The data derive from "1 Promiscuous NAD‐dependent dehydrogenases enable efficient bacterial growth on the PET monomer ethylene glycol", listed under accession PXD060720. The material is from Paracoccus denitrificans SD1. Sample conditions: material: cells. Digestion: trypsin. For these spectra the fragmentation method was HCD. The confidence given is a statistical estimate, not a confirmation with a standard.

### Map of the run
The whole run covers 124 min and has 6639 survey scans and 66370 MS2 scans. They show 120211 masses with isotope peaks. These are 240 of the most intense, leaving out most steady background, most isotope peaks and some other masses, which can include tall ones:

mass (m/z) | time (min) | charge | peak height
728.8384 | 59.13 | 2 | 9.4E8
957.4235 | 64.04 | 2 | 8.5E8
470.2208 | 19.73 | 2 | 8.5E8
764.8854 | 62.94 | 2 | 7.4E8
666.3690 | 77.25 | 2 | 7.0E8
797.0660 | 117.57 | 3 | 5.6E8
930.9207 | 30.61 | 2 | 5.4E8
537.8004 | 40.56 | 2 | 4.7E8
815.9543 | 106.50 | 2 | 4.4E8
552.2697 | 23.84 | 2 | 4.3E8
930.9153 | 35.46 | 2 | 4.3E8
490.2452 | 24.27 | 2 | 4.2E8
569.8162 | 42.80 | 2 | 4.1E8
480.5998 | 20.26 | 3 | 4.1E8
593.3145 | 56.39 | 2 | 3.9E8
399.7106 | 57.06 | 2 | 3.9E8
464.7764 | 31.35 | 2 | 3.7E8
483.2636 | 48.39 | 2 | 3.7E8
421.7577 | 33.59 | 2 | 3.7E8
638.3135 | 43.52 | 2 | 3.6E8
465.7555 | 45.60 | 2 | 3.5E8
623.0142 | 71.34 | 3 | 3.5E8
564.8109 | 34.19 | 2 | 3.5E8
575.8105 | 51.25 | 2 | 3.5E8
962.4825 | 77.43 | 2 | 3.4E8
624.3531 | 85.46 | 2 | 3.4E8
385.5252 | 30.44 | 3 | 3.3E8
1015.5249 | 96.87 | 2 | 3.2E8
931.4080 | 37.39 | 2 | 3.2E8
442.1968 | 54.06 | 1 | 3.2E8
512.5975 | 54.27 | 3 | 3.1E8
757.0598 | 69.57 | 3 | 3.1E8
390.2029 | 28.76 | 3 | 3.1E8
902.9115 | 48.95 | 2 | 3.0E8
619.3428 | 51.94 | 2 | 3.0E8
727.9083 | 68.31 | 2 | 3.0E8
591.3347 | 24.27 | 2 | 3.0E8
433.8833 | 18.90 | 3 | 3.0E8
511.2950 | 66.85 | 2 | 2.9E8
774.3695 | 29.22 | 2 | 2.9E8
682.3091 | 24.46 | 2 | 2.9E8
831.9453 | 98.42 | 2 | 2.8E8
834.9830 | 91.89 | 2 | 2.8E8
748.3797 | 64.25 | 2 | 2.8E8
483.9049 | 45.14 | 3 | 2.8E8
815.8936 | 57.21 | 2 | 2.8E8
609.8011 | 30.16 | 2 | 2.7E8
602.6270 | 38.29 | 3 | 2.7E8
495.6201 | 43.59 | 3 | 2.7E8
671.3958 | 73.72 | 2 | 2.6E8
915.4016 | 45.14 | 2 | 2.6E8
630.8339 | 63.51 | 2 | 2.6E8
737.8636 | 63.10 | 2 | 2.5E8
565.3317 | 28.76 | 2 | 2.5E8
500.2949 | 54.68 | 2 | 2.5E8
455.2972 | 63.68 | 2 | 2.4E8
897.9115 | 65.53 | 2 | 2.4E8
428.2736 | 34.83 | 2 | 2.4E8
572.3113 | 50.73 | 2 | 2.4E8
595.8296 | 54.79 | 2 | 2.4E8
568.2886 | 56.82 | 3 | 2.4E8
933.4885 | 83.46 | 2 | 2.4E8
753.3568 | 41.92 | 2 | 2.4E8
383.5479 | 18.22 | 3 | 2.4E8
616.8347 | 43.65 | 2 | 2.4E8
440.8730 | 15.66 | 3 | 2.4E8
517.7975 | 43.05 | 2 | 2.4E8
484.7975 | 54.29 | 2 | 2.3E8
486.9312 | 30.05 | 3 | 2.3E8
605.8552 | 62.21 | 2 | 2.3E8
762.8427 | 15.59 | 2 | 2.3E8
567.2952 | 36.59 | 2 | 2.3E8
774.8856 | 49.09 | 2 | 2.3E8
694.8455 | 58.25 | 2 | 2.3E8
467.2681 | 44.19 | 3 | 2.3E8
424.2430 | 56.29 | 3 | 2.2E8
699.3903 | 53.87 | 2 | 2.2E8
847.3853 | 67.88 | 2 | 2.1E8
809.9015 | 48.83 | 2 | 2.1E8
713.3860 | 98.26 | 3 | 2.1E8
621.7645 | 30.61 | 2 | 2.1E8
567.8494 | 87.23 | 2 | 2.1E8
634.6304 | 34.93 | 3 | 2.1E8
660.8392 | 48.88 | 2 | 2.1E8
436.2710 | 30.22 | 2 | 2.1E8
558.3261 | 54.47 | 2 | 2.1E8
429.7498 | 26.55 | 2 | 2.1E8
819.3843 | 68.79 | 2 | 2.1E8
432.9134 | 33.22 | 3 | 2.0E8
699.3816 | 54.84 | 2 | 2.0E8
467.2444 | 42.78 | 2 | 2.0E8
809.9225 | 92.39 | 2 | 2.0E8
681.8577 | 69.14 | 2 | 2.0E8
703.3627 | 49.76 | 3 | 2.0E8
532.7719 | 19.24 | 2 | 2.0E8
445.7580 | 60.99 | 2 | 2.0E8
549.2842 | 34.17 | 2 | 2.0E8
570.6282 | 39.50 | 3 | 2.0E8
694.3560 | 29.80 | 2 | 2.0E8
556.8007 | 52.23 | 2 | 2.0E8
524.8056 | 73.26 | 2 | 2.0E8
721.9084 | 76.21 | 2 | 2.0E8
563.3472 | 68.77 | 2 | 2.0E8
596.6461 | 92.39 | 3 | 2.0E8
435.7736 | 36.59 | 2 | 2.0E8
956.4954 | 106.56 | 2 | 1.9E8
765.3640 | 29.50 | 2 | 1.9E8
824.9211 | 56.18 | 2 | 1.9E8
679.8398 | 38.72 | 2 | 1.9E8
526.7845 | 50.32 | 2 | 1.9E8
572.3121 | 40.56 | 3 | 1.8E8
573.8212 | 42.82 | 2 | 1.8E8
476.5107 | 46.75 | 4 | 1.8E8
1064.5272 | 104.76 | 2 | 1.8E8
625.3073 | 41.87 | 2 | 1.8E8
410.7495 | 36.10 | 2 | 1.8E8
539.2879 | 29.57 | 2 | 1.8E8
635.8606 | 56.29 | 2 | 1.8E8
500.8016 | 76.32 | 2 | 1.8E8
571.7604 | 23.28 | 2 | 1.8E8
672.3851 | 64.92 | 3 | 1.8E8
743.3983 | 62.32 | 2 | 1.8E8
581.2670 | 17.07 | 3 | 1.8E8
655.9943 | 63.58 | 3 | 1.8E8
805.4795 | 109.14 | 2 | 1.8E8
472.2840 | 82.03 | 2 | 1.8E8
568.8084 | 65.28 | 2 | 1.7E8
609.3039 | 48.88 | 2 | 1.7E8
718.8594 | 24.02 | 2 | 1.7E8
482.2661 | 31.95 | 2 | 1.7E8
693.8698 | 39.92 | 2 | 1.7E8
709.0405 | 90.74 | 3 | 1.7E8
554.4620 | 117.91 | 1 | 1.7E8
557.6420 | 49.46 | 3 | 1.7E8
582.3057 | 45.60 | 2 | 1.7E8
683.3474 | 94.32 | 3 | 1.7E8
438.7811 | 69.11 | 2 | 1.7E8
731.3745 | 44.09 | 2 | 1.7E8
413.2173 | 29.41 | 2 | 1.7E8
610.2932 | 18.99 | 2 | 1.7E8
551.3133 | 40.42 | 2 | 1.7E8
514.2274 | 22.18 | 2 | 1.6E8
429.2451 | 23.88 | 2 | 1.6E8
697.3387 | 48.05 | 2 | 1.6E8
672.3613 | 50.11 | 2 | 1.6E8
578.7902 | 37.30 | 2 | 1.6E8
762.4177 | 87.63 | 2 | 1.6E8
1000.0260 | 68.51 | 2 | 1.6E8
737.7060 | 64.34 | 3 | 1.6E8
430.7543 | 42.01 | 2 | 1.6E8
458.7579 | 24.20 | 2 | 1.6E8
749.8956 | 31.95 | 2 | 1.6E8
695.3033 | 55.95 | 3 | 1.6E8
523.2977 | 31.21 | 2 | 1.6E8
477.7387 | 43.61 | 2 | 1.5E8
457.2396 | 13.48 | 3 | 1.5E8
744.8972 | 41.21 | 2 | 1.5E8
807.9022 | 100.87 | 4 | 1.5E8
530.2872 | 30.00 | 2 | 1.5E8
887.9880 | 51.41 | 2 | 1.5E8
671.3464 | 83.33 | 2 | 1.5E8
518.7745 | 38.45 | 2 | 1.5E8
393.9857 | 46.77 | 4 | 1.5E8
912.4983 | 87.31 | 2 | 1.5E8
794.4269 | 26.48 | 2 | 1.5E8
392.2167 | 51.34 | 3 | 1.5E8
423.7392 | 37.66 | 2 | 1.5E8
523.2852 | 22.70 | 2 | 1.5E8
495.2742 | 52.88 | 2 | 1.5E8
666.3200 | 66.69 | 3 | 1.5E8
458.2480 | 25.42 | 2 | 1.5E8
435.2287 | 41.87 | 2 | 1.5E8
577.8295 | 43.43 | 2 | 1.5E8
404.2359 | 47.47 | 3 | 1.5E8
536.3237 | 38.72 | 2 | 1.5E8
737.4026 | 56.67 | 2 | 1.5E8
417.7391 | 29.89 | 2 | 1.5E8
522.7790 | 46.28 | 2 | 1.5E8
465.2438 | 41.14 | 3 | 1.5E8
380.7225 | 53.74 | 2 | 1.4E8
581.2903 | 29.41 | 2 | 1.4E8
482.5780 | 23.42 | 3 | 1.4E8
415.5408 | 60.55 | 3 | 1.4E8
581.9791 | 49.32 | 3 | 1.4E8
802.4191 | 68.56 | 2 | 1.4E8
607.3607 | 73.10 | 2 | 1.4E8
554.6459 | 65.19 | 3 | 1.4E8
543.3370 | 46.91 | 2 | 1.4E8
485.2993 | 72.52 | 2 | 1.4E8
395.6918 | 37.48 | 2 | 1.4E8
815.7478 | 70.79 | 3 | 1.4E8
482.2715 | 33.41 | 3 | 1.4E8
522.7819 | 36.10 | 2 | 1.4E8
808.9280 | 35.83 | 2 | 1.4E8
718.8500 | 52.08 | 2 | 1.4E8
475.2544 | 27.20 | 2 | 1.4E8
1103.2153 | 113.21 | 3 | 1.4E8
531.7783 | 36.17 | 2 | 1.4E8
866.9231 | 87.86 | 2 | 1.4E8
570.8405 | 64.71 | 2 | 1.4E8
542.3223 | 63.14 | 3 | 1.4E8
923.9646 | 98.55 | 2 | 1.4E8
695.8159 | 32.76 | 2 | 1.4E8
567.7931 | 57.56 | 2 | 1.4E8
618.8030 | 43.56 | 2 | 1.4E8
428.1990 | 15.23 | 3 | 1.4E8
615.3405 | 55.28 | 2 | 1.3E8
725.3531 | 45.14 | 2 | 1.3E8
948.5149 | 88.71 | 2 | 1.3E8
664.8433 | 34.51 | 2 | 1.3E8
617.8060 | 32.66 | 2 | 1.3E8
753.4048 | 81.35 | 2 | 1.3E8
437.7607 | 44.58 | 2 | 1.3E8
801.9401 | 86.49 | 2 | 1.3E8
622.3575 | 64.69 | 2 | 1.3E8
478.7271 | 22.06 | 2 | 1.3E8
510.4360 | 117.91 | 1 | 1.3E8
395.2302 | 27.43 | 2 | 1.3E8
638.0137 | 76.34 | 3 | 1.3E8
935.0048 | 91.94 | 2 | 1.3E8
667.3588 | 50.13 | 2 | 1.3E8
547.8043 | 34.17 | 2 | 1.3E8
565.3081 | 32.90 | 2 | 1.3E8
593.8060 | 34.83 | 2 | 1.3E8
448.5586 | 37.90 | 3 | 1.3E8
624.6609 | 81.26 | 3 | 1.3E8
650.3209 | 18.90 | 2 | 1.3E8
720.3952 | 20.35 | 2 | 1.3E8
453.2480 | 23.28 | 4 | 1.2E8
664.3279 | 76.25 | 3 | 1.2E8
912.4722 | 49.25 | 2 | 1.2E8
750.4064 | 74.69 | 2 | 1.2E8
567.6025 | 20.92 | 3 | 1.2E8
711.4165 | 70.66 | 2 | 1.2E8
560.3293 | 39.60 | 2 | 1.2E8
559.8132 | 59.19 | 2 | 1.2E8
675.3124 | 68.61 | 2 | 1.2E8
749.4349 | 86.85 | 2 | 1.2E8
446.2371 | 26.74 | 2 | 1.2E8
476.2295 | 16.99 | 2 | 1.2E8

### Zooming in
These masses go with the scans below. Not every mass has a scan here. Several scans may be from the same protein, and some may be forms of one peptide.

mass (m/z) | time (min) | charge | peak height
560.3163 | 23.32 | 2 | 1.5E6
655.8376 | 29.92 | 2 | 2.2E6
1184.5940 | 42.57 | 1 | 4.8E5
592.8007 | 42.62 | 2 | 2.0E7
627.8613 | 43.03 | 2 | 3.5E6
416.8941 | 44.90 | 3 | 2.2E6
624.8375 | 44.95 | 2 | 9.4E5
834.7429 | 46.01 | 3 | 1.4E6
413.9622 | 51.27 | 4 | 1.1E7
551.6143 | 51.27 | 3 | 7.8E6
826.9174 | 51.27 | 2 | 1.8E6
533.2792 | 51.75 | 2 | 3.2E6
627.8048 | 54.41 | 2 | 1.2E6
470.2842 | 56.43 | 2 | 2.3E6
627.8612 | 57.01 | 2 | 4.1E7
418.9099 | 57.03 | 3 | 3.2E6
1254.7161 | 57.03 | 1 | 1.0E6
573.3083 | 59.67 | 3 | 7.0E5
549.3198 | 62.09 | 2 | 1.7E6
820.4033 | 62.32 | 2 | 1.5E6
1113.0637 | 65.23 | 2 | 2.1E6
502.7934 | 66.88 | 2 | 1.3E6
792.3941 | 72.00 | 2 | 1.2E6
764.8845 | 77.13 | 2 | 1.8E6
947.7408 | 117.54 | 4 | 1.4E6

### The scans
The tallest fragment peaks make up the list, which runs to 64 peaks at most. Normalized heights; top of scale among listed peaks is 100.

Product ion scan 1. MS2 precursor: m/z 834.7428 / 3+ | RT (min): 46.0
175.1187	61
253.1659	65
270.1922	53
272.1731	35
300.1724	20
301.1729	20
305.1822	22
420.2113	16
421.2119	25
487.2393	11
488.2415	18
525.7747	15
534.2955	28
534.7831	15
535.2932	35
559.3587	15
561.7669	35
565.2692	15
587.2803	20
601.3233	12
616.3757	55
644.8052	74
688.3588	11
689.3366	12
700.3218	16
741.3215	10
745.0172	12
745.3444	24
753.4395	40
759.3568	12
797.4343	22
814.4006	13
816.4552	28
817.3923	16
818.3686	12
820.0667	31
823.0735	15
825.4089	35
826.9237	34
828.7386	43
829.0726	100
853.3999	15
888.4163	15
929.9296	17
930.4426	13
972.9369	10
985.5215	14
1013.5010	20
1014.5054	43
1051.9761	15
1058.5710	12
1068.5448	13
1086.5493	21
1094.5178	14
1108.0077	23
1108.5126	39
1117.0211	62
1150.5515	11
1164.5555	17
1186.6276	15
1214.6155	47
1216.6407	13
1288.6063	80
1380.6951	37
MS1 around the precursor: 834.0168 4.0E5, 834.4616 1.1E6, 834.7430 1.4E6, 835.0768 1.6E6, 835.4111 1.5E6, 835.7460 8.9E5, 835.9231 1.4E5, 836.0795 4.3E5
Call: no reliable match

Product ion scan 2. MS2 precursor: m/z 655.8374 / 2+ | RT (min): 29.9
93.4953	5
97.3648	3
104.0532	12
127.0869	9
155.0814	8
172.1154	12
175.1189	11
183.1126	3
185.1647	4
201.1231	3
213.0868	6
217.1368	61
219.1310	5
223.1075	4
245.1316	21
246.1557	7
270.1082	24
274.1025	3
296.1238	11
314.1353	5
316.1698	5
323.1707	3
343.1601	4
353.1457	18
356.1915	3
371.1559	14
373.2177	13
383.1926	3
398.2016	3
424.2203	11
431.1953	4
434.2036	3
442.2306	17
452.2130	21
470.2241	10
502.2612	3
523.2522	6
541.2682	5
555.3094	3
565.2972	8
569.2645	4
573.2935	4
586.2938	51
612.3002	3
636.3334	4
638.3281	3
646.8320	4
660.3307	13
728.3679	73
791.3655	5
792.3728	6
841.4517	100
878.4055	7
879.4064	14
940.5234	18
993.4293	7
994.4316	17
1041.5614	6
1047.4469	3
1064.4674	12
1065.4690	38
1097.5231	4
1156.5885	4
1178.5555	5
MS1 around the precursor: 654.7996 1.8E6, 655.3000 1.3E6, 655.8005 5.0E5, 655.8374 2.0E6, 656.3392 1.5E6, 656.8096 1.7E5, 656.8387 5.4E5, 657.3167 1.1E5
Call: GPDTVIAAPGGEAR (confidence 0.99)
Assignments:
y1: 175.12
y2: 246.16
y6: 586.29
y8: 728.37
y9: 841.45
y10: 940.52
y11: 1041.56
y12: 1156.59
b2: 155.08
b3: 270.11
b4: 371.16
b5: 470.22
y6-17: 569.26
b4-18: 353.15
b5-18: 452.21
b6-18: 565.30
b7-18: 636.33
a2: 127.09
a4: 343.16
a5: 442.23
p-18^2: 646.83
int(TV-18): 183.11
int(TV): 201.12
int(PD): 213.09
int(PDT-18): 296.12
int(PDT): 314.14
Probable co-eluting peptide: MLADSMSAEPTR, 2+, precursor 654.80. Ions: b2 245.13, b3 316.17, y3 373.22, b4 431.20, y4 502.26, y6 660.33, y7 791.37, y8 878.41, y9 993.43, y10 1064.47

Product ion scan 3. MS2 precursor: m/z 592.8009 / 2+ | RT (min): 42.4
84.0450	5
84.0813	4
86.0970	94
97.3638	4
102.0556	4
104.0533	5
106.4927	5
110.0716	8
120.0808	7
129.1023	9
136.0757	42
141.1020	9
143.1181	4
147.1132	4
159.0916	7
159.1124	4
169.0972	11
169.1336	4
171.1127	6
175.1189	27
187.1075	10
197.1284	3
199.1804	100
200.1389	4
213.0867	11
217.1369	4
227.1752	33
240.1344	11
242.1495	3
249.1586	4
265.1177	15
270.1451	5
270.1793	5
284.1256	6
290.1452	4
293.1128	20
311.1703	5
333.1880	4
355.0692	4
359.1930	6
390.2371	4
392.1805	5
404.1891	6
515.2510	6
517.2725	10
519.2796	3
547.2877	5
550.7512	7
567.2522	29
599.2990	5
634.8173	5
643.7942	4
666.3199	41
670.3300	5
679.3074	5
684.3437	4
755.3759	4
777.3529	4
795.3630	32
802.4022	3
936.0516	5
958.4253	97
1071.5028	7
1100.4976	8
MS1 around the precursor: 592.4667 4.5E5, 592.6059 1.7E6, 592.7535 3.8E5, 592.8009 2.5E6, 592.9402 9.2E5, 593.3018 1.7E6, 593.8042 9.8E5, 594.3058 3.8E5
Call: LIYEVYNDR (confidence 0.99)
Assignments:
y1: 175.12
y2: 290.15
y3: 404.19
y4: 567.25
y4^2: 284.13
y5: 666.32
y6: 795.36
y7: 958.43
y8: 1071.50
b2: 227.18
b3: 390.24
b4: 519.28
y6-18: 777.35
a2: 199.18
int(YE-28): 265.12
int(YE): 293.11
int(YEV): 392.18
immonium E-18: 84.05
immonium L/I: 86.10
immonium E: 102.06
immonium Y: 136.08
Probable co-eluting peptide: VSTMAWTDEAHVDASR, 3+, precursor 592.61. Ions: b2 187.11, y3 333.19, y6 684.34, y7 755.38, y10 1100.50

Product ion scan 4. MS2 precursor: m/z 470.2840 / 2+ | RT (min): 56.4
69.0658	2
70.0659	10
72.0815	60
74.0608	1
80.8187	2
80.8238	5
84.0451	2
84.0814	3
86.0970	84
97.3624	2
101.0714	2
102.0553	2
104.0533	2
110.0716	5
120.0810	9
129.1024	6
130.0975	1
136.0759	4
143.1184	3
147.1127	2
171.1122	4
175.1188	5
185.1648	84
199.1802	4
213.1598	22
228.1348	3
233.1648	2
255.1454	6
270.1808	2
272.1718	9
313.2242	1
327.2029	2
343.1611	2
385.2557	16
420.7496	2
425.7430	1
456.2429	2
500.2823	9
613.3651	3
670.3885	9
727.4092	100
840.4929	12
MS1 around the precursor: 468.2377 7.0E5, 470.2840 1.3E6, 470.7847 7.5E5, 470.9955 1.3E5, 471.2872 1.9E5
Call: VLGGLDLPR (confidence 0.99)
Assignments:
y1: 175.12
y2: 272.17
y3: 385.26
y4: 500.28
y5: 613.37
y6: 670.39
y7: 727.41
y8: 840.49
y8^2: 420.75
b2: 213.16
b3: 270.18
b4: 327.20
y2-17: 255.15
a2: 185.16
int(LG-28): 143.12
int(LG): 171.11
int(LGG): 228.13
int(GGLD): 343.16
immonium P: 70.07
immonium V: 72.08
immonium L/I: 86.10

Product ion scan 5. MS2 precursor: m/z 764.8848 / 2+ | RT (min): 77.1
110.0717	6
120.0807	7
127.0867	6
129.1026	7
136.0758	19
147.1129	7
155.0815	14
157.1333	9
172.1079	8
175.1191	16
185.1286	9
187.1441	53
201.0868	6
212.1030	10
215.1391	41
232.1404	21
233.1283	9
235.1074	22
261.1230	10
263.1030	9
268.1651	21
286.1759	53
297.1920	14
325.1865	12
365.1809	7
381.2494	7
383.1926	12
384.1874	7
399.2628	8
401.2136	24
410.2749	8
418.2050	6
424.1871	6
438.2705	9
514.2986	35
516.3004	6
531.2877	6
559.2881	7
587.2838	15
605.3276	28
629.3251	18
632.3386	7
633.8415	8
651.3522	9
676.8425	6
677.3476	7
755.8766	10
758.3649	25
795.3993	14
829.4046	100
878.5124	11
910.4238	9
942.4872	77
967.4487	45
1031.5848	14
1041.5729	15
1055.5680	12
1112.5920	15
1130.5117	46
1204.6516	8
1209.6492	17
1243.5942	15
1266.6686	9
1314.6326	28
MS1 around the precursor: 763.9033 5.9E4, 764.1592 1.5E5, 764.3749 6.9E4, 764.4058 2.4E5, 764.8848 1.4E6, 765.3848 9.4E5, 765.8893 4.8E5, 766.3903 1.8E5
Call: DFGPGLIAEDLPER (confidence 0.99)
Assignments:
y1: 175.12
y3: 401.21
y4: 514.30
y5: 629.33
y6: 758.36
y7: 829.40
y8: 942.49
y9: 1055.57
y10: 1112.59
y11: 1209.65
y11^2: 605.33
y12: 1266.67
y12^2: 633.84
b2: 263.10
b6: 587.28
y3-17: 384.19
a2: 235.11
a6: 559.29
p-18^2: 755.88
int(GP-28): 127.09
int(GP): 155.08
int(IA-28): 157.13
int(IA): 185.13
int(AE): 201.09
int(GPG): 212.10
int(PGL): 268.17
int(GPGL): 325.19
int(PGLI): 381.25
immonium F: 120.08
Probable co-eluting peptide: TIALYGDYTLADGR, 2+, precursor 764.89. Ions: b2 215.14, y2 232.14, b3 286.18, b4 399.26, y4 418.21, y5 531.29, y6 632.34, y7 795.40, y8 910.42, y9 967.45, y10 1130.51, y11 1243.59, y12 1314.63

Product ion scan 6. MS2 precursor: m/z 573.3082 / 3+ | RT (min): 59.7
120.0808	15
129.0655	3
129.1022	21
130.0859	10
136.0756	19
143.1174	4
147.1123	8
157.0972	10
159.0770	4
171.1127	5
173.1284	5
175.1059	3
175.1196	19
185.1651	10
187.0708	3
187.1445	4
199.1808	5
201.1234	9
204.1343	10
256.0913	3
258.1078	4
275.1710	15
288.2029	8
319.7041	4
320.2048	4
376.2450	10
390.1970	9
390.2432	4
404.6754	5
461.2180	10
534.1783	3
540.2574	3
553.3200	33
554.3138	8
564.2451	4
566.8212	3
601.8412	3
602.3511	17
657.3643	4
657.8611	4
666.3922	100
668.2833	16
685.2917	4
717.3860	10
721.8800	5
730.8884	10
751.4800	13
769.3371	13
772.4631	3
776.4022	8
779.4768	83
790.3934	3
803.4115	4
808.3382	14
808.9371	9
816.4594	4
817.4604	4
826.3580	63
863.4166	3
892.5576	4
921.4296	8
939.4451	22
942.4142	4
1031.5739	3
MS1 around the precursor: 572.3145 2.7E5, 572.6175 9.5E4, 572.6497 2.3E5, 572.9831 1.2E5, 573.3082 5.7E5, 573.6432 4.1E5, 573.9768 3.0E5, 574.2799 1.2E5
Call: ALRPDLIIGTDYDAGK (confidence 0.99)
Assignments:
y1: 147.11
y2: 204.13
y3: 275.17
y4: 390.20
y6: 668.28
y7: 769.34
y8: 826.36
y9: 939.45
b6: 666.39
b7: 779.48
b7^2: 390.24
b8: 892.56
y1-18: 129.10
y1-17: 130.09
y8-18: 808.34
y8-18^2: 404.68
y9-18: 921.43
y9-18^2: 461.22
a7: 751.48
int(AG): 129.07
int(IG-28): 143.12
int(GT): 159.08
int(IG): 171.11
int(DA): 187.07
immonium Y: 136.08

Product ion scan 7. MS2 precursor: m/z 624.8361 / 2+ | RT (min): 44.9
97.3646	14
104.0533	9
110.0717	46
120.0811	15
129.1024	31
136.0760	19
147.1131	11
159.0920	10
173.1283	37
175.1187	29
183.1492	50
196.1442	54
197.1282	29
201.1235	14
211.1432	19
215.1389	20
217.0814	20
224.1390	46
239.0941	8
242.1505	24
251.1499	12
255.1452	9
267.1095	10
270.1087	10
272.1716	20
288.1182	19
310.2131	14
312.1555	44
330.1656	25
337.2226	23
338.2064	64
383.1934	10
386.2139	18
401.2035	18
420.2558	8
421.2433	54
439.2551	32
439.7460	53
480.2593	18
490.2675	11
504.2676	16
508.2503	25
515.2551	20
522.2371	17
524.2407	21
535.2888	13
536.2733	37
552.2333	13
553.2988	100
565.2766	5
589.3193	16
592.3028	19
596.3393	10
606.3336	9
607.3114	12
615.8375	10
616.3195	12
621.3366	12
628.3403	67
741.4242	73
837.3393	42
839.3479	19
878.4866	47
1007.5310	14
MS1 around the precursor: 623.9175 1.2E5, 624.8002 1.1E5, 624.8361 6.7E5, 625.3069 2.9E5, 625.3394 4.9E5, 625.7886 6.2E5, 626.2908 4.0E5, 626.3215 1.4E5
Call: AGLEHLLENPR (confidence 0.99)
Assignments:
y1: 175.12
y2: 272.17
y3: 386.21
y4: 515.26
y5: 628.34
y6: 741.42
y7: 878.49
y7^2: 439.75
y8: 1007.53
y8^2: 504.27
y10^2: 589.32
b3: 242.15
b5: 508.25
b6: 621.34
y2-17: 255.15
b3-18: 224.14
a5: 480.26
p-18^2: 615.84
p-17^2: 616.32
immonium H: 110.07

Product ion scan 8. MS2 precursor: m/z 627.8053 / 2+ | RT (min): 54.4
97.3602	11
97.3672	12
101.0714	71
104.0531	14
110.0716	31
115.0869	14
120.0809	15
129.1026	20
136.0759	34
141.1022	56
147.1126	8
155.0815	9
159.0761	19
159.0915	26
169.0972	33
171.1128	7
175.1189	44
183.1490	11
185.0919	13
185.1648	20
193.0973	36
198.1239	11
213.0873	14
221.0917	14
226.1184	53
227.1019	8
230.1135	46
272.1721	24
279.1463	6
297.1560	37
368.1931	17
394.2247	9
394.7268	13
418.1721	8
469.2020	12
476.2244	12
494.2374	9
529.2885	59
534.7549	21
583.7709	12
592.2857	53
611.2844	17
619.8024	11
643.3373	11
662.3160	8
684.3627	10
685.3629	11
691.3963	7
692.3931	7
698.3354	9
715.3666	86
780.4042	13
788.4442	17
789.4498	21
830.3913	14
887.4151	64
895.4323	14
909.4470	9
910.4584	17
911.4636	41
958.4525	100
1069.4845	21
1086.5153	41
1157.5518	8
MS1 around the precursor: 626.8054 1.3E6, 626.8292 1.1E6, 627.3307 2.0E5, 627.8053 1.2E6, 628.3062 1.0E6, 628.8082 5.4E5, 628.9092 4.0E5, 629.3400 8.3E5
Call: APQAGDWPAWR (confidence 0.99)
Assignments:
y1: 175.12
y4: 529.29
y5: 715.37
y6: 830.39
y7: 887.42
y8: 958.45
y9: 1086.52
y10^2: 592.29
b2: 169.10
b3: 297.16
b4: 368.19
y5-17: 698.34
y9-17: 1069.48
y9-18^2: 534.75
y10-17^2: 583.77
b3-18: 279.15
a2: 141.10
int(PQ-28): 198.12
int(PQ): 226.12
int(PQAGD): 469.20
immonium Q: 101.07
immonium W: 159.09

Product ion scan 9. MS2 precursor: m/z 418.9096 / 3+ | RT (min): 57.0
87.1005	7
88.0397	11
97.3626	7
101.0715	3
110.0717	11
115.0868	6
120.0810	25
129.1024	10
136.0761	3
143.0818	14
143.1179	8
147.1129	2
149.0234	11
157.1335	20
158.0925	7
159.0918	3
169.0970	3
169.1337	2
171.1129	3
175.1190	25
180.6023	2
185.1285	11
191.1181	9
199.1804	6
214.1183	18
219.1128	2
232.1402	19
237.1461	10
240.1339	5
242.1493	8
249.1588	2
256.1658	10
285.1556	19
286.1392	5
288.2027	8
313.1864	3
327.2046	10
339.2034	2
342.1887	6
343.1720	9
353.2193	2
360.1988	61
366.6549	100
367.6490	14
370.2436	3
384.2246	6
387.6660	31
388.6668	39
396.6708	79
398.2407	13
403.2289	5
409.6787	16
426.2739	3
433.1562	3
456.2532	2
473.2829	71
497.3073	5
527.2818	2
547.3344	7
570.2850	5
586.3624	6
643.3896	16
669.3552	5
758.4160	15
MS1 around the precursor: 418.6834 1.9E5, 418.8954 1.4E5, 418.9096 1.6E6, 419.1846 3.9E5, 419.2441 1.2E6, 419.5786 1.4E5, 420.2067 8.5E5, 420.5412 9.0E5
Call: IAAAAVDGLIQGR (confidence 0.99)
Assignments:
y1: 175.12
y2: 232.14
y3: 360.20
y3^2: 180.60
y4: 473.28
y4^2: 237.15
y5: 586.36
y6: 643.39
y7: 758.42
b2: 185.13
b3: 256.17
b4: 327.20
b5: 398.24
b6: 497.31
b8: 669.36
y1-17: 158.09
y3-18: 342.19
y3-17: 343.17
y4-17: 456.25
a2: 157.13
a5: 370.24
int(AAA): 214.12
int(AAV): 242.15
int(AAAA): 285.16
int(AVD): 286.14
int(AAAV): 313.19
immonium D: 88.04
immonium Q: 101.07

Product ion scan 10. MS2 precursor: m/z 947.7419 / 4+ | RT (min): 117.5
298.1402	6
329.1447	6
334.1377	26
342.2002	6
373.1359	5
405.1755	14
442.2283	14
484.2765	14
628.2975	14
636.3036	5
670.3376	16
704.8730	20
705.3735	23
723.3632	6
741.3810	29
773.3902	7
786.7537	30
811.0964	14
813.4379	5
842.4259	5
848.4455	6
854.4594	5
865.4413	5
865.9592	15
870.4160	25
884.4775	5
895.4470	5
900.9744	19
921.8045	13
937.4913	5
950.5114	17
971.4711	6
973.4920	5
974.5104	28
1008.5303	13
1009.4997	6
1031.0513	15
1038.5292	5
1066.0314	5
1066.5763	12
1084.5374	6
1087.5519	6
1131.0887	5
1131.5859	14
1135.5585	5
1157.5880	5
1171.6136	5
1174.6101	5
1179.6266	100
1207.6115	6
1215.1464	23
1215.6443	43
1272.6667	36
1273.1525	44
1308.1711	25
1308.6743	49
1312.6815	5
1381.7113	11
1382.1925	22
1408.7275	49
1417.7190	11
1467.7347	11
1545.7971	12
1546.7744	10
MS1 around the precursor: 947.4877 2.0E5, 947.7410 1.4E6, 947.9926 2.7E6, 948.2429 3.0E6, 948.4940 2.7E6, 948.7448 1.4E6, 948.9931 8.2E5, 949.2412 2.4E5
Call: AALLDADALTAFADAPEALFAALHPGAVLTPHGGEFAR (confidence 0.99)
Assignments:
y6: 636.30
y8: 870.42
y9: 971.47
y10: 1084.54
y14: 1408.73
y14^2: 704.87
y15: 1545.80
y15^2: 773.39
y18^2: 900.97
y19^2: 974.51
y20^2: 1031.05
y21^2: 1066.58
y22^2: 1131.09
y23^2: 1179.63
y23^3: 786.75
y24^2: 1215.15
y25^2: 1272.67
y26^2: 1308.17
y27^2: 1381.71
y29^2: 1467.73
b5: 484.28
b7: 670.34
b8: 741.38
b9: 854.46
b8-18: 723.36
b10-18: 937.49
b11-18: 1008.53
int(APE): 298.14
int(FAD): 334.14
int(LLD): 342.20
int(DADA): 373.14
int(AFAD): 405.18
y14^2 M+1: 705.37
y24^2 M+1: 1215.64
y26^2 M+1: 1308.67

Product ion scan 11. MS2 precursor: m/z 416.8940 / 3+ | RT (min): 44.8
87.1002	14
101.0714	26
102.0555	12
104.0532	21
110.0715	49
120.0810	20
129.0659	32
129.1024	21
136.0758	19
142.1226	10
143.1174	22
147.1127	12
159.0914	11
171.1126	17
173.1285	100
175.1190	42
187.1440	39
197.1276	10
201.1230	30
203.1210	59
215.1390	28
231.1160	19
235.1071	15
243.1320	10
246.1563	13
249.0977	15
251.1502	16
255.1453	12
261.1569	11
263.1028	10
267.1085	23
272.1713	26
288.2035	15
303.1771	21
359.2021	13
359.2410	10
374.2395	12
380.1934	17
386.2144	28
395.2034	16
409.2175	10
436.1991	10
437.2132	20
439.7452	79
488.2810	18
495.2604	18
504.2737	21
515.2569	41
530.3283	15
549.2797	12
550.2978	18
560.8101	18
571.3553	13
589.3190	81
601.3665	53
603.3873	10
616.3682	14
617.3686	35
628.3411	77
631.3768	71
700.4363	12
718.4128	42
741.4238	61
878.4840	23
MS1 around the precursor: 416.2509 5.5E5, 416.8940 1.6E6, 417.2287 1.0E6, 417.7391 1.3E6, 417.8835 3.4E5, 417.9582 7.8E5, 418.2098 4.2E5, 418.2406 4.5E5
The same neutral mass as scan 7, in a different charge state and at about the same time. Shared peaks include that scan's y2, y3, y4, y5, y6, y7, y7^2 and y10^2.
Call: AGLEHLLENPR (confidence 0.99)
Assignments:
y1: 175.12
y2: 272.17
y3: 386.21
y4: 515.26
y5: 628.34
y6: 741.42
y7: 878.48
y7^2: 439.75
y9^2: 560.81
y10^2: 589.32
b2: 129.07
y2-17: 255.15
y8-18^2: 495.26
a2: 101.07
int(LEH): 380.19
int(GLEH): 437.21
immonium E: 102.06
immonium H: 110.07
Probable co-eluting peptide: MVIEALR, 2+, precursor 416.24. Ions: b2 231.12, y2 288.20, y3 359.24, y4 488.28, y5 601.37, y6 700.44

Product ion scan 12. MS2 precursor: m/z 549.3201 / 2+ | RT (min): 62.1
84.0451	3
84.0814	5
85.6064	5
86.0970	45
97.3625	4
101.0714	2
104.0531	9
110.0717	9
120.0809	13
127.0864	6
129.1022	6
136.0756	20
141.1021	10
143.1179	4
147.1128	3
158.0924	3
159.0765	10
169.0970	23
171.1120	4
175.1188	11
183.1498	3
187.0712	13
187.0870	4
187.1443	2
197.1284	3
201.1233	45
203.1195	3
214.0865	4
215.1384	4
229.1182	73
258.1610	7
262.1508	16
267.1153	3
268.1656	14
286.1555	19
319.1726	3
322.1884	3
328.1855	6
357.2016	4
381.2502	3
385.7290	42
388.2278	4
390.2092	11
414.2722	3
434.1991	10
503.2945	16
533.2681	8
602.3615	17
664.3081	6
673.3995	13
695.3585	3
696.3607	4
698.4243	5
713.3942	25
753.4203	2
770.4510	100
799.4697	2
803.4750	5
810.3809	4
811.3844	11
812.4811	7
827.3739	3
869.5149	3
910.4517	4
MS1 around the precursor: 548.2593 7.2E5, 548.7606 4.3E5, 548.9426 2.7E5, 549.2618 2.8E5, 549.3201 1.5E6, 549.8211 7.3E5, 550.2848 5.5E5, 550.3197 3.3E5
Call: DLVPAVLASGR (confidence 0.99)
Assignments:
y1: 175.12
y3: 319.17
y4: 390.21
y5: 503.29
y6: 602.36
y7: 673.40
y8: 770.45
y8^2: 385.73
y9: 869.51
b2: 229.12
b3: 328.19
y1-17: 158.09
y8-17: 753.42
a2: 201.12
int(PA-28): 141.10
int(AV-28): 143.12
int(AS): 159.08
int(PA): 169.10
int(AV): 171.11
int(VP): 197.13
int(VPA): 268.17
int(LVPA): 381.25
immonium L/I: 86.10

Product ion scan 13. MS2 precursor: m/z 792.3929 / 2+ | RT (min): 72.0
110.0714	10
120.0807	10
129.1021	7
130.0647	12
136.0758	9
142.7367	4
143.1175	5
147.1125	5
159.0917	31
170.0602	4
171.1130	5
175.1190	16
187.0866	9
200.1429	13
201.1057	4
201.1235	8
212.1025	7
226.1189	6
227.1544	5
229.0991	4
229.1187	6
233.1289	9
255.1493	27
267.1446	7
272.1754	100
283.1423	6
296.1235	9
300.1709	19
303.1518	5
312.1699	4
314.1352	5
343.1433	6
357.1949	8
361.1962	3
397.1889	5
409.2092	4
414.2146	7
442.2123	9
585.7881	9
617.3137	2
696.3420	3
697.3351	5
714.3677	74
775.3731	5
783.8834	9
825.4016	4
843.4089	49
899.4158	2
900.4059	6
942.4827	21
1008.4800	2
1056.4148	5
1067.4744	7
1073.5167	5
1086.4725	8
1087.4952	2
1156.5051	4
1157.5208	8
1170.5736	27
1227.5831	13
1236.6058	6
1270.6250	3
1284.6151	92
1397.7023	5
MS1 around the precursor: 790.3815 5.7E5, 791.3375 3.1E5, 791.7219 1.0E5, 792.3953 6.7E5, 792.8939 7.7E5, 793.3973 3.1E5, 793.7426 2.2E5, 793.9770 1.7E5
Call: WIGGPMVEPGQAWR (confidence 0.99)
Assignments:
y1: 175.12
y2: 361.20
y5: 617.31
y6: 714.37
y7: 843.41
y8: 942.48
y9: 1073.52
y10: 1170.57
y10^2: 585.79
y11: 1227.58
y12: 1284.62
y13: 1397.70
b2: 300.17
b3: 357.19
b4: 414.21
y6-17: 697.34
y7-18: 825.40
a2: 272.18
p-17^2: 783.88
int(IG-28): 143.12
int(IG): 171.11
int(PM-28): 201.11
int(VE-28): 201.12
int(GGP): 212.10
int(PM): 229.10
int(VE): 229.12
int(PGQ): 283.14
int(GGPM): 343.14
immonium W: 159.09

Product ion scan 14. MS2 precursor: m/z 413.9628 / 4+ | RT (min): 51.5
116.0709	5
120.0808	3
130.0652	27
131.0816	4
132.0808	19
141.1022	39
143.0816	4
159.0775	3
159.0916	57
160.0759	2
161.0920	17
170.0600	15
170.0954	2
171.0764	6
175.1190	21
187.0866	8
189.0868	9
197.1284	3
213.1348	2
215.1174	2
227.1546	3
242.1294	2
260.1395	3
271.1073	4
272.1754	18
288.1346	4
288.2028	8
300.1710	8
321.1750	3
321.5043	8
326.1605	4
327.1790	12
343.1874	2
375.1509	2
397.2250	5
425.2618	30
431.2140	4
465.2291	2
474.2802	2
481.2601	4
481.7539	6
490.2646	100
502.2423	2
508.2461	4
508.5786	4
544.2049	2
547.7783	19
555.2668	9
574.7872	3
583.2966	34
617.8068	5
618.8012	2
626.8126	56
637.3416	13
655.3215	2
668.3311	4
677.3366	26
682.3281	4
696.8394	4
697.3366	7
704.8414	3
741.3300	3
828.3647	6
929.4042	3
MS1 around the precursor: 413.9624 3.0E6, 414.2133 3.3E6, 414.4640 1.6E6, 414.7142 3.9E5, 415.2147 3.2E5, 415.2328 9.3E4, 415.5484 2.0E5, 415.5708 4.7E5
Call: IWTSADWRPDHLR (confidence 0.99)
Assignments:
y1: 175.12
y2: 288.20
y3: 425.26
y3^2: 213.13
y5: 637.34
y6^2: 397.23
y7^2: 490.26
y7^3: 327.18
y8^2: 547.78
y9^2: 583.30
y10^2: 626.81
y11^2: 677.34
b2: 300.17
y7-18^2: 481.26
y7-17^2: 481.75
y9-17^2: 574.79
y10-18^2: 617.81
y11-18^2: 668.33
a2: 272.18
int(SA-28): 131.08
int(SA): 159.08
int(TS-28): 161.09
int(TS-18): 171.08
int(TS): 189.09
int(WT-28): 260.14
int(WT): 288.13
int(WR): 343.19
int(TSAD): 375.15
int(DWRP): 555.27
immonium W: 159.09

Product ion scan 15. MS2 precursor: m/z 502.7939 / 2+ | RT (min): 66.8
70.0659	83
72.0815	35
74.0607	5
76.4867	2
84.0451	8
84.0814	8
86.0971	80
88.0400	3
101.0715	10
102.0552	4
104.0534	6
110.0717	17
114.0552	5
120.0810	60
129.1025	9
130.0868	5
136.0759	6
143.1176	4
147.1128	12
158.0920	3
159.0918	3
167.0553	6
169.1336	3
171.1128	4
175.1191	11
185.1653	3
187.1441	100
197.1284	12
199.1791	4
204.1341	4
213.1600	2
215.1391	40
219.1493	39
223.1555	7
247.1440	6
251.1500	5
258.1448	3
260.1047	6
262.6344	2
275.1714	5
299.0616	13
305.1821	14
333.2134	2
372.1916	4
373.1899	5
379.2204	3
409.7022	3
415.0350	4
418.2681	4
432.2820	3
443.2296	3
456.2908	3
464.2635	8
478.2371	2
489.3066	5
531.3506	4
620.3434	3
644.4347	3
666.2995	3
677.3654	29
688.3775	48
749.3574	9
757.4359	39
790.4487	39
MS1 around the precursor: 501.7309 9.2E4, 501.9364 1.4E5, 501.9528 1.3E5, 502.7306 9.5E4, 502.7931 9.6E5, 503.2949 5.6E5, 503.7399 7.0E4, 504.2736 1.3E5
Call: TLLGMALTGK (confidence 0.99)
Assignments:
y1: 147.11
y2: 204.13
y3: 305.18
y4: 418.27
y5: 489.31
y6: 620.34
y7: 677.37
y8: 790.45
b2: 215.14
y1-18: 129.10
y1-17: 130.09
b2-18: 197.13
a1: 74.06
a2: 187.14
int(LG-28): 143.12
int(LG): 171.11
int(GMA): 260.10
int(LGMA): 373.19
immonium K-17: 84.08
immonium L/I: 86.10
immonium M: 104.05

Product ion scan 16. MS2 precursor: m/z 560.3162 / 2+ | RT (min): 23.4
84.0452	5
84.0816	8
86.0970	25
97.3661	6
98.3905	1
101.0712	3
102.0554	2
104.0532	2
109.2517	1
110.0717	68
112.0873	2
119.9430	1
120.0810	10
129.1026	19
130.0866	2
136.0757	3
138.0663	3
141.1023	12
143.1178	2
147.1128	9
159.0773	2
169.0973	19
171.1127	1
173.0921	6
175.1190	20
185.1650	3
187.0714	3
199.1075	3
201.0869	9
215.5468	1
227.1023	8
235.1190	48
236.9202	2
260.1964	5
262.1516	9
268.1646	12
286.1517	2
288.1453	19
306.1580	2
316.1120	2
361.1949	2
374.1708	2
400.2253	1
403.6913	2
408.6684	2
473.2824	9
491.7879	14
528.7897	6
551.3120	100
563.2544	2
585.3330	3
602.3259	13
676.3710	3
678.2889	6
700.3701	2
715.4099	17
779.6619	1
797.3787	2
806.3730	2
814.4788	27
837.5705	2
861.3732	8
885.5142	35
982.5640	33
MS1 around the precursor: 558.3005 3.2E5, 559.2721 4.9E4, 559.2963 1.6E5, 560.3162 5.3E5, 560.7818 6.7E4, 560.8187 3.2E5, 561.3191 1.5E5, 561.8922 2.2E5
Call: HPAVIEAVQR (confidence 0.99)
Assignments:
y1: 175.12
y4: 473.28
y5: 602.33
y6: 715.41
y7: 814.48
y8: 885.51
y9: 982.56
y9^2: 491.79
b2: 235.12
b3: 306.16
y2-17: 286.15
b3-18: 288.15
b8-18^2: 400.23
p-18^2: 551.31
int(PA-28): 141.10
int(AV-28): 143.12
int(PA): 169.10
int(AV): 171.11
int(EA-28): 173.09
int(EA): 201.09
int(PAV): 268.16
immonium E-18: 84.05
immonium L/I: 86.10
immonium Q: 101.07
immonium E: 102.06
immonium H: 110.07
immonium R-17: 112.09

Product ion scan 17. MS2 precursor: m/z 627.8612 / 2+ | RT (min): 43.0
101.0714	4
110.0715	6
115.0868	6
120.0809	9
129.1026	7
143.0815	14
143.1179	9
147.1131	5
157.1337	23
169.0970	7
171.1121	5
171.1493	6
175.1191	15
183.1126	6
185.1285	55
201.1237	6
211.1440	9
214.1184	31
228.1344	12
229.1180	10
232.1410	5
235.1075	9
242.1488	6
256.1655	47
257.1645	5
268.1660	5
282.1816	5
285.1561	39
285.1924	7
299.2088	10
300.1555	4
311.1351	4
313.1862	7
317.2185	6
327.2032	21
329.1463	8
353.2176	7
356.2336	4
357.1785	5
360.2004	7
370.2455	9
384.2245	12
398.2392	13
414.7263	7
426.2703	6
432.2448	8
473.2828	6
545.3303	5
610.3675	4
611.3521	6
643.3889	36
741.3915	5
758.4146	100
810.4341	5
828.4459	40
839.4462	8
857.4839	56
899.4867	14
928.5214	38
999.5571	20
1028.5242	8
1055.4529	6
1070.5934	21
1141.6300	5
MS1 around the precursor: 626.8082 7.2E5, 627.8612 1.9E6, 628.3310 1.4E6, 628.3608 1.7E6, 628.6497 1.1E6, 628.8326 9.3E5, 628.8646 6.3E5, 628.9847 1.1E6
Same neutral mass as scan 9, in a different charge state, but 14 min earlier. Recurring here: scan 9's b4, b5, y1, y2, y3, y4, y6 and y7.
Call: IAAAAVDGLIQGR (confidence 0.99)
Assignments:
y1: 175.12
y2: 232.14
y3: 360.20
y4: 473.28
y6: 643.39
y7: 758.41
y8: 857.48
y9: 928.52
y10: 999.56
y11: 1070.59
y12: 1141.63
b2: 185.13
b3: 256.17
b4: 327.20
b5: 398.24
y7-17: 741.39
a2: 157.13
a4: 299.21
a5: 370.25
int(AA-28): 115.09
int(AA): 143.08
int(AV-28): 143.12
int(AV): 171.11
int(AAA): 214.12
int(IQ): 242.15
int(AAAA): 285.16
int(AAAV): 313.19
int(AAVD): 357.18
immonium Q: 101.07

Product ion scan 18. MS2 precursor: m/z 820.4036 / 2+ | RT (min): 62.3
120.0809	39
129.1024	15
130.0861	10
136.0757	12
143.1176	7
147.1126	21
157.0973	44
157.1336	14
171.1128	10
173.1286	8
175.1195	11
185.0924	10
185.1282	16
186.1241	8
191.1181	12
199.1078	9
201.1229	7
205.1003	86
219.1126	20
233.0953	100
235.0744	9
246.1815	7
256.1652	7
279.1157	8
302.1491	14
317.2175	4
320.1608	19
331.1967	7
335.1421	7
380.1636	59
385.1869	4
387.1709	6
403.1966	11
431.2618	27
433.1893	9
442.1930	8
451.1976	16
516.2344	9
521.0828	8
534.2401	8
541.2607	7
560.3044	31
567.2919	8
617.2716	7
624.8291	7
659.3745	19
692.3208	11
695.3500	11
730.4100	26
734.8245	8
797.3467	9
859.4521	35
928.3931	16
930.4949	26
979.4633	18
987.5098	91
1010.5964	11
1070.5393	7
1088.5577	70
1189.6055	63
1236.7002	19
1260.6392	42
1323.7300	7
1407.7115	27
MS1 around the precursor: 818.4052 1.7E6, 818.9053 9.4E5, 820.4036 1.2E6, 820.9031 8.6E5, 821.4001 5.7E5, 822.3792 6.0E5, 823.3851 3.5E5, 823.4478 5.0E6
Call: TMFATTGAEAVENAVK (confidence 0.99)
Assignments:
y1: 147.11
y2: 246.18
y3: 317.22
y4: 431.26
y5: 560.30
y6: 659.37
y7: 730.41
y8: 859.45
y9: 930.49
y10: 987.51
y11: 1088.56
y12: 1189.61
y13: 1260.64
y14: 1407.71
b2: 233.10
b3: 380.16
b4: 451.20
y1-18: 129.10
y1-17: 130.09
y11-18: 1070.54
y14-18^2: 695.35
b4-18: 433.19
b5-18: 534.24
a2: 205.10
int(AV-28): 143.12
int(AV): 171.11
int(FA-28): 191.12
int(FA): 219.11
int(MF): 279.12
int(FAT-18): 302.15
int(FAT): 320.16
immonium F: 120.08

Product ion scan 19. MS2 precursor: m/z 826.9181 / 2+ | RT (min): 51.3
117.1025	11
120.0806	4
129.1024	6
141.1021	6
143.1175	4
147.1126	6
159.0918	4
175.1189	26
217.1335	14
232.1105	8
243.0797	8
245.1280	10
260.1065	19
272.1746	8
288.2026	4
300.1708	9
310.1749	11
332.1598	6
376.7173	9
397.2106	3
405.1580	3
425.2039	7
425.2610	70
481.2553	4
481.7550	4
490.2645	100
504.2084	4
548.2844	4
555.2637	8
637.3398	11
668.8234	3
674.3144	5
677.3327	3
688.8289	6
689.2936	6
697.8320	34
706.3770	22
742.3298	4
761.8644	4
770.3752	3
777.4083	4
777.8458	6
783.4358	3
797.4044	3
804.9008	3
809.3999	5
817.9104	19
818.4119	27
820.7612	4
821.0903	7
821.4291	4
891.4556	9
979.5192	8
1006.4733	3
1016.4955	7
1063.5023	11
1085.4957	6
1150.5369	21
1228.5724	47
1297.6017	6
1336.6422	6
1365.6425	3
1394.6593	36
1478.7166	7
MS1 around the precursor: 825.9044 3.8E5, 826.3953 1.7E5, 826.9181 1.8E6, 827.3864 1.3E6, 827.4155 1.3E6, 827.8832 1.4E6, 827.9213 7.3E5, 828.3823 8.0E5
The same neutral mass as scan 14, at another charge and at about the same time. The peaks in common include scan 14's b2, y1, y2, y3, y5, y7^2 and y11^2.
Call: IWTSADWRPDHLR (confidence 0.99)
Assignments:
y1: 175.12
y2: 288.20
y3: 425.26
y5: 637.34
y7: 979.52
y7^2: 490.26
y11^2: 677.33
y12^2: 770.38
b2: 300.17
b6: 674.31
b8: 1016.50
b10: 1228.57
b11: 1365.64
b12: 1478.72
y7-18^2: 481.26
y7-17^2: 481.76
y11-17: 1336.64
y11-17^2: 668.82
y12-17^2: 761.86
a2: 272.17
p-18^2: 817.91
p-17^2: 818.41
int(DWRP): 555.26
immonium W: 159.09

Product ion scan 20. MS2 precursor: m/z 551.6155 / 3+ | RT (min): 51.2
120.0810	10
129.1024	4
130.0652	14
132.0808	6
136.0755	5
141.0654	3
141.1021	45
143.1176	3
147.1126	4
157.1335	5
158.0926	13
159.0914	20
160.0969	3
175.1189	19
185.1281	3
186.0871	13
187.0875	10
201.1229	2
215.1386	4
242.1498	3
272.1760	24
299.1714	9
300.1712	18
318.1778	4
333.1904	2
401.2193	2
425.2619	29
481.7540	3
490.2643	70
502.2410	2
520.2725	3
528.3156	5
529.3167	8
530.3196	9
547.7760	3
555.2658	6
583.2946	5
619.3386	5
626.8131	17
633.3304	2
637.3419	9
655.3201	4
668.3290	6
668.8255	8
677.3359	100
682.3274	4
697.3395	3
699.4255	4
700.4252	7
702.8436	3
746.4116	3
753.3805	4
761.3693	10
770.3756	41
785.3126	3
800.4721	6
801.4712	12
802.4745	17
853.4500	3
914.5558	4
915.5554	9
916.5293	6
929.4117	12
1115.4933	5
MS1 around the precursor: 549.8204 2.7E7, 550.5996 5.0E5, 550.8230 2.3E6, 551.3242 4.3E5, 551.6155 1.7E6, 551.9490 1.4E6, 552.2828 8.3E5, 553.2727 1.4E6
The same neutral mass as scan 14, in a different charge state and at about the same time. The peaks in common include scan 14's y1, y3, y5, y7^2, y8^2, y9^2, y10^2 and y11^2.
Call: IWTSADWRPDHLR (confidence 0.99)
Assignments:
y1: 175.12
y3: 425.26
y5: 637.34
y7^2: 490.26
y8^2: 547.78
y9^2: 583.29
y10^2: 626.81
y11^2: 677.34
y12^2: 770.38
b2: 300.17
b3: 401.22
y1-17: 158.09
y7-17^2: 481.75
y11-18^2: 668.33
y11-17^2: 668.83
y12-18^2: 761.37
a2: 272.18
int(DWRP): 555.27
immonium W: 159.09
immonium W M+1: 160.10

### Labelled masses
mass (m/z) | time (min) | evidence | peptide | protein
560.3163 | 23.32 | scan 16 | HPAVIEAVQR | 5-aminovalerate transaminase (A1BAD4)
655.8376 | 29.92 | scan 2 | GPDTVIAAPGGEAR | nnrD
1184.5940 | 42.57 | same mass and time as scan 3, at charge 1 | LIYEVYNDR | Formyl transferase N-terminal domain-containing protein (A1AY63)
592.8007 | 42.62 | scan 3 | LIYEVYNDR | Formyl transferase N-terminal domain-containing protein (A1AY63)
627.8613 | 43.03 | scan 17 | IAAAAVDGLIQGR | Formyl transferase N-terminal domain-containing protein (A1AY63)
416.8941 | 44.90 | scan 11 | AGLEHLLENPR | nnrD
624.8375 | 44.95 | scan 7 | AGLEHLLENPR | nnrD
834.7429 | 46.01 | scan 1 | unlabelled | -
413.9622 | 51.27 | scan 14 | IWTSADWRPDHLR | Formyl transferase N-terminal domain-containing protein (A1AY63)
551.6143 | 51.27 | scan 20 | IWTSADWRPDHLR | Formyl transferase N-terminal domain-containing protein (A1AY63)
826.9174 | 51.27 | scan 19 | IWTSADWRPDHLR | Formyl transferase N-terminal domain-containing protein (A1AY63)
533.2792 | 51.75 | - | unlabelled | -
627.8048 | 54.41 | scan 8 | APQAGDWPAWR | GCN5-related N-acetyltransferase (A1B8V1)
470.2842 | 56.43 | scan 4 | VLGGLDLPR | nnrD
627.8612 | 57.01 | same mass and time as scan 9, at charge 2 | IAAAAVDGLIQGR | Formyl transferase N-terminal domain-containing protein (A1AY63)
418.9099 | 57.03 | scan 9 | IAAAAVDGLIQGR | Formyl transferase N-terminal domain-containing protein (A1AY63)
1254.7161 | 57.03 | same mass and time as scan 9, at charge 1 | IAAAAVDGLIQGR | Formyl transferase N-terminal domain-containing protein (A1AY63)
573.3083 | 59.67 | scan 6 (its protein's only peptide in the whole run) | ALRPDLIIGTDYDAGK | Periplasmic binding protein (A1B6E9) (rests on one peptide)
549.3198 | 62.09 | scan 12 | DLVPAVLASGR | nnrD
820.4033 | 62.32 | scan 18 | TMFATTGAEAVENAVK | 5-aminovalerate transaminase (A1BAD4)
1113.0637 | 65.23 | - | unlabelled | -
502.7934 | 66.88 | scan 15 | TLLGMALTGK | 5-aminovalerate transaminase (A1BAD4)
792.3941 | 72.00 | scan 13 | WIGGPMVEPGQAWR | GCN5-related N-acetyltransferase (A1B8V1)
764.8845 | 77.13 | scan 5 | DFGPGLIAEDLPER | nnrD
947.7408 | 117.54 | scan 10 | AALLDADALTAFADAPEALFAALHPGAVLTPHGGEFAR | nnrD

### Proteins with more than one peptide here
- Scans 2, 4, 5, 7, 10, 11 and 12: 6 peptides of Bifunctional NAD(P)H-hydrate repair enzyme (nnrD, A1BAI0). These scans cover residues 175-183, 305-315, 332-380, 420-433 and 486-499 of its 509 residues.
- Scans 3, 9, 14, 17, 19 and 20: 3 peptides of Formyl transferase N-terminal domain-containing protein (Pden_0090, A1AY63). These scans cover residues 223-257 of its 266 residues.
- Scans 8 and 13: 2 peptides of GCN5-related N-acetyltransferase (Pden_3879, A1B8V1). These scans cover residues 19-29 and 39-52 of its 176 residues.
- Scans 15, 16 and 18: 3 peptides of 5-aminovalerate transaminase (Pden_4414, A1BAD4). These scans cover residues 57-66, 103-118 and 140-149 of its 426 residues.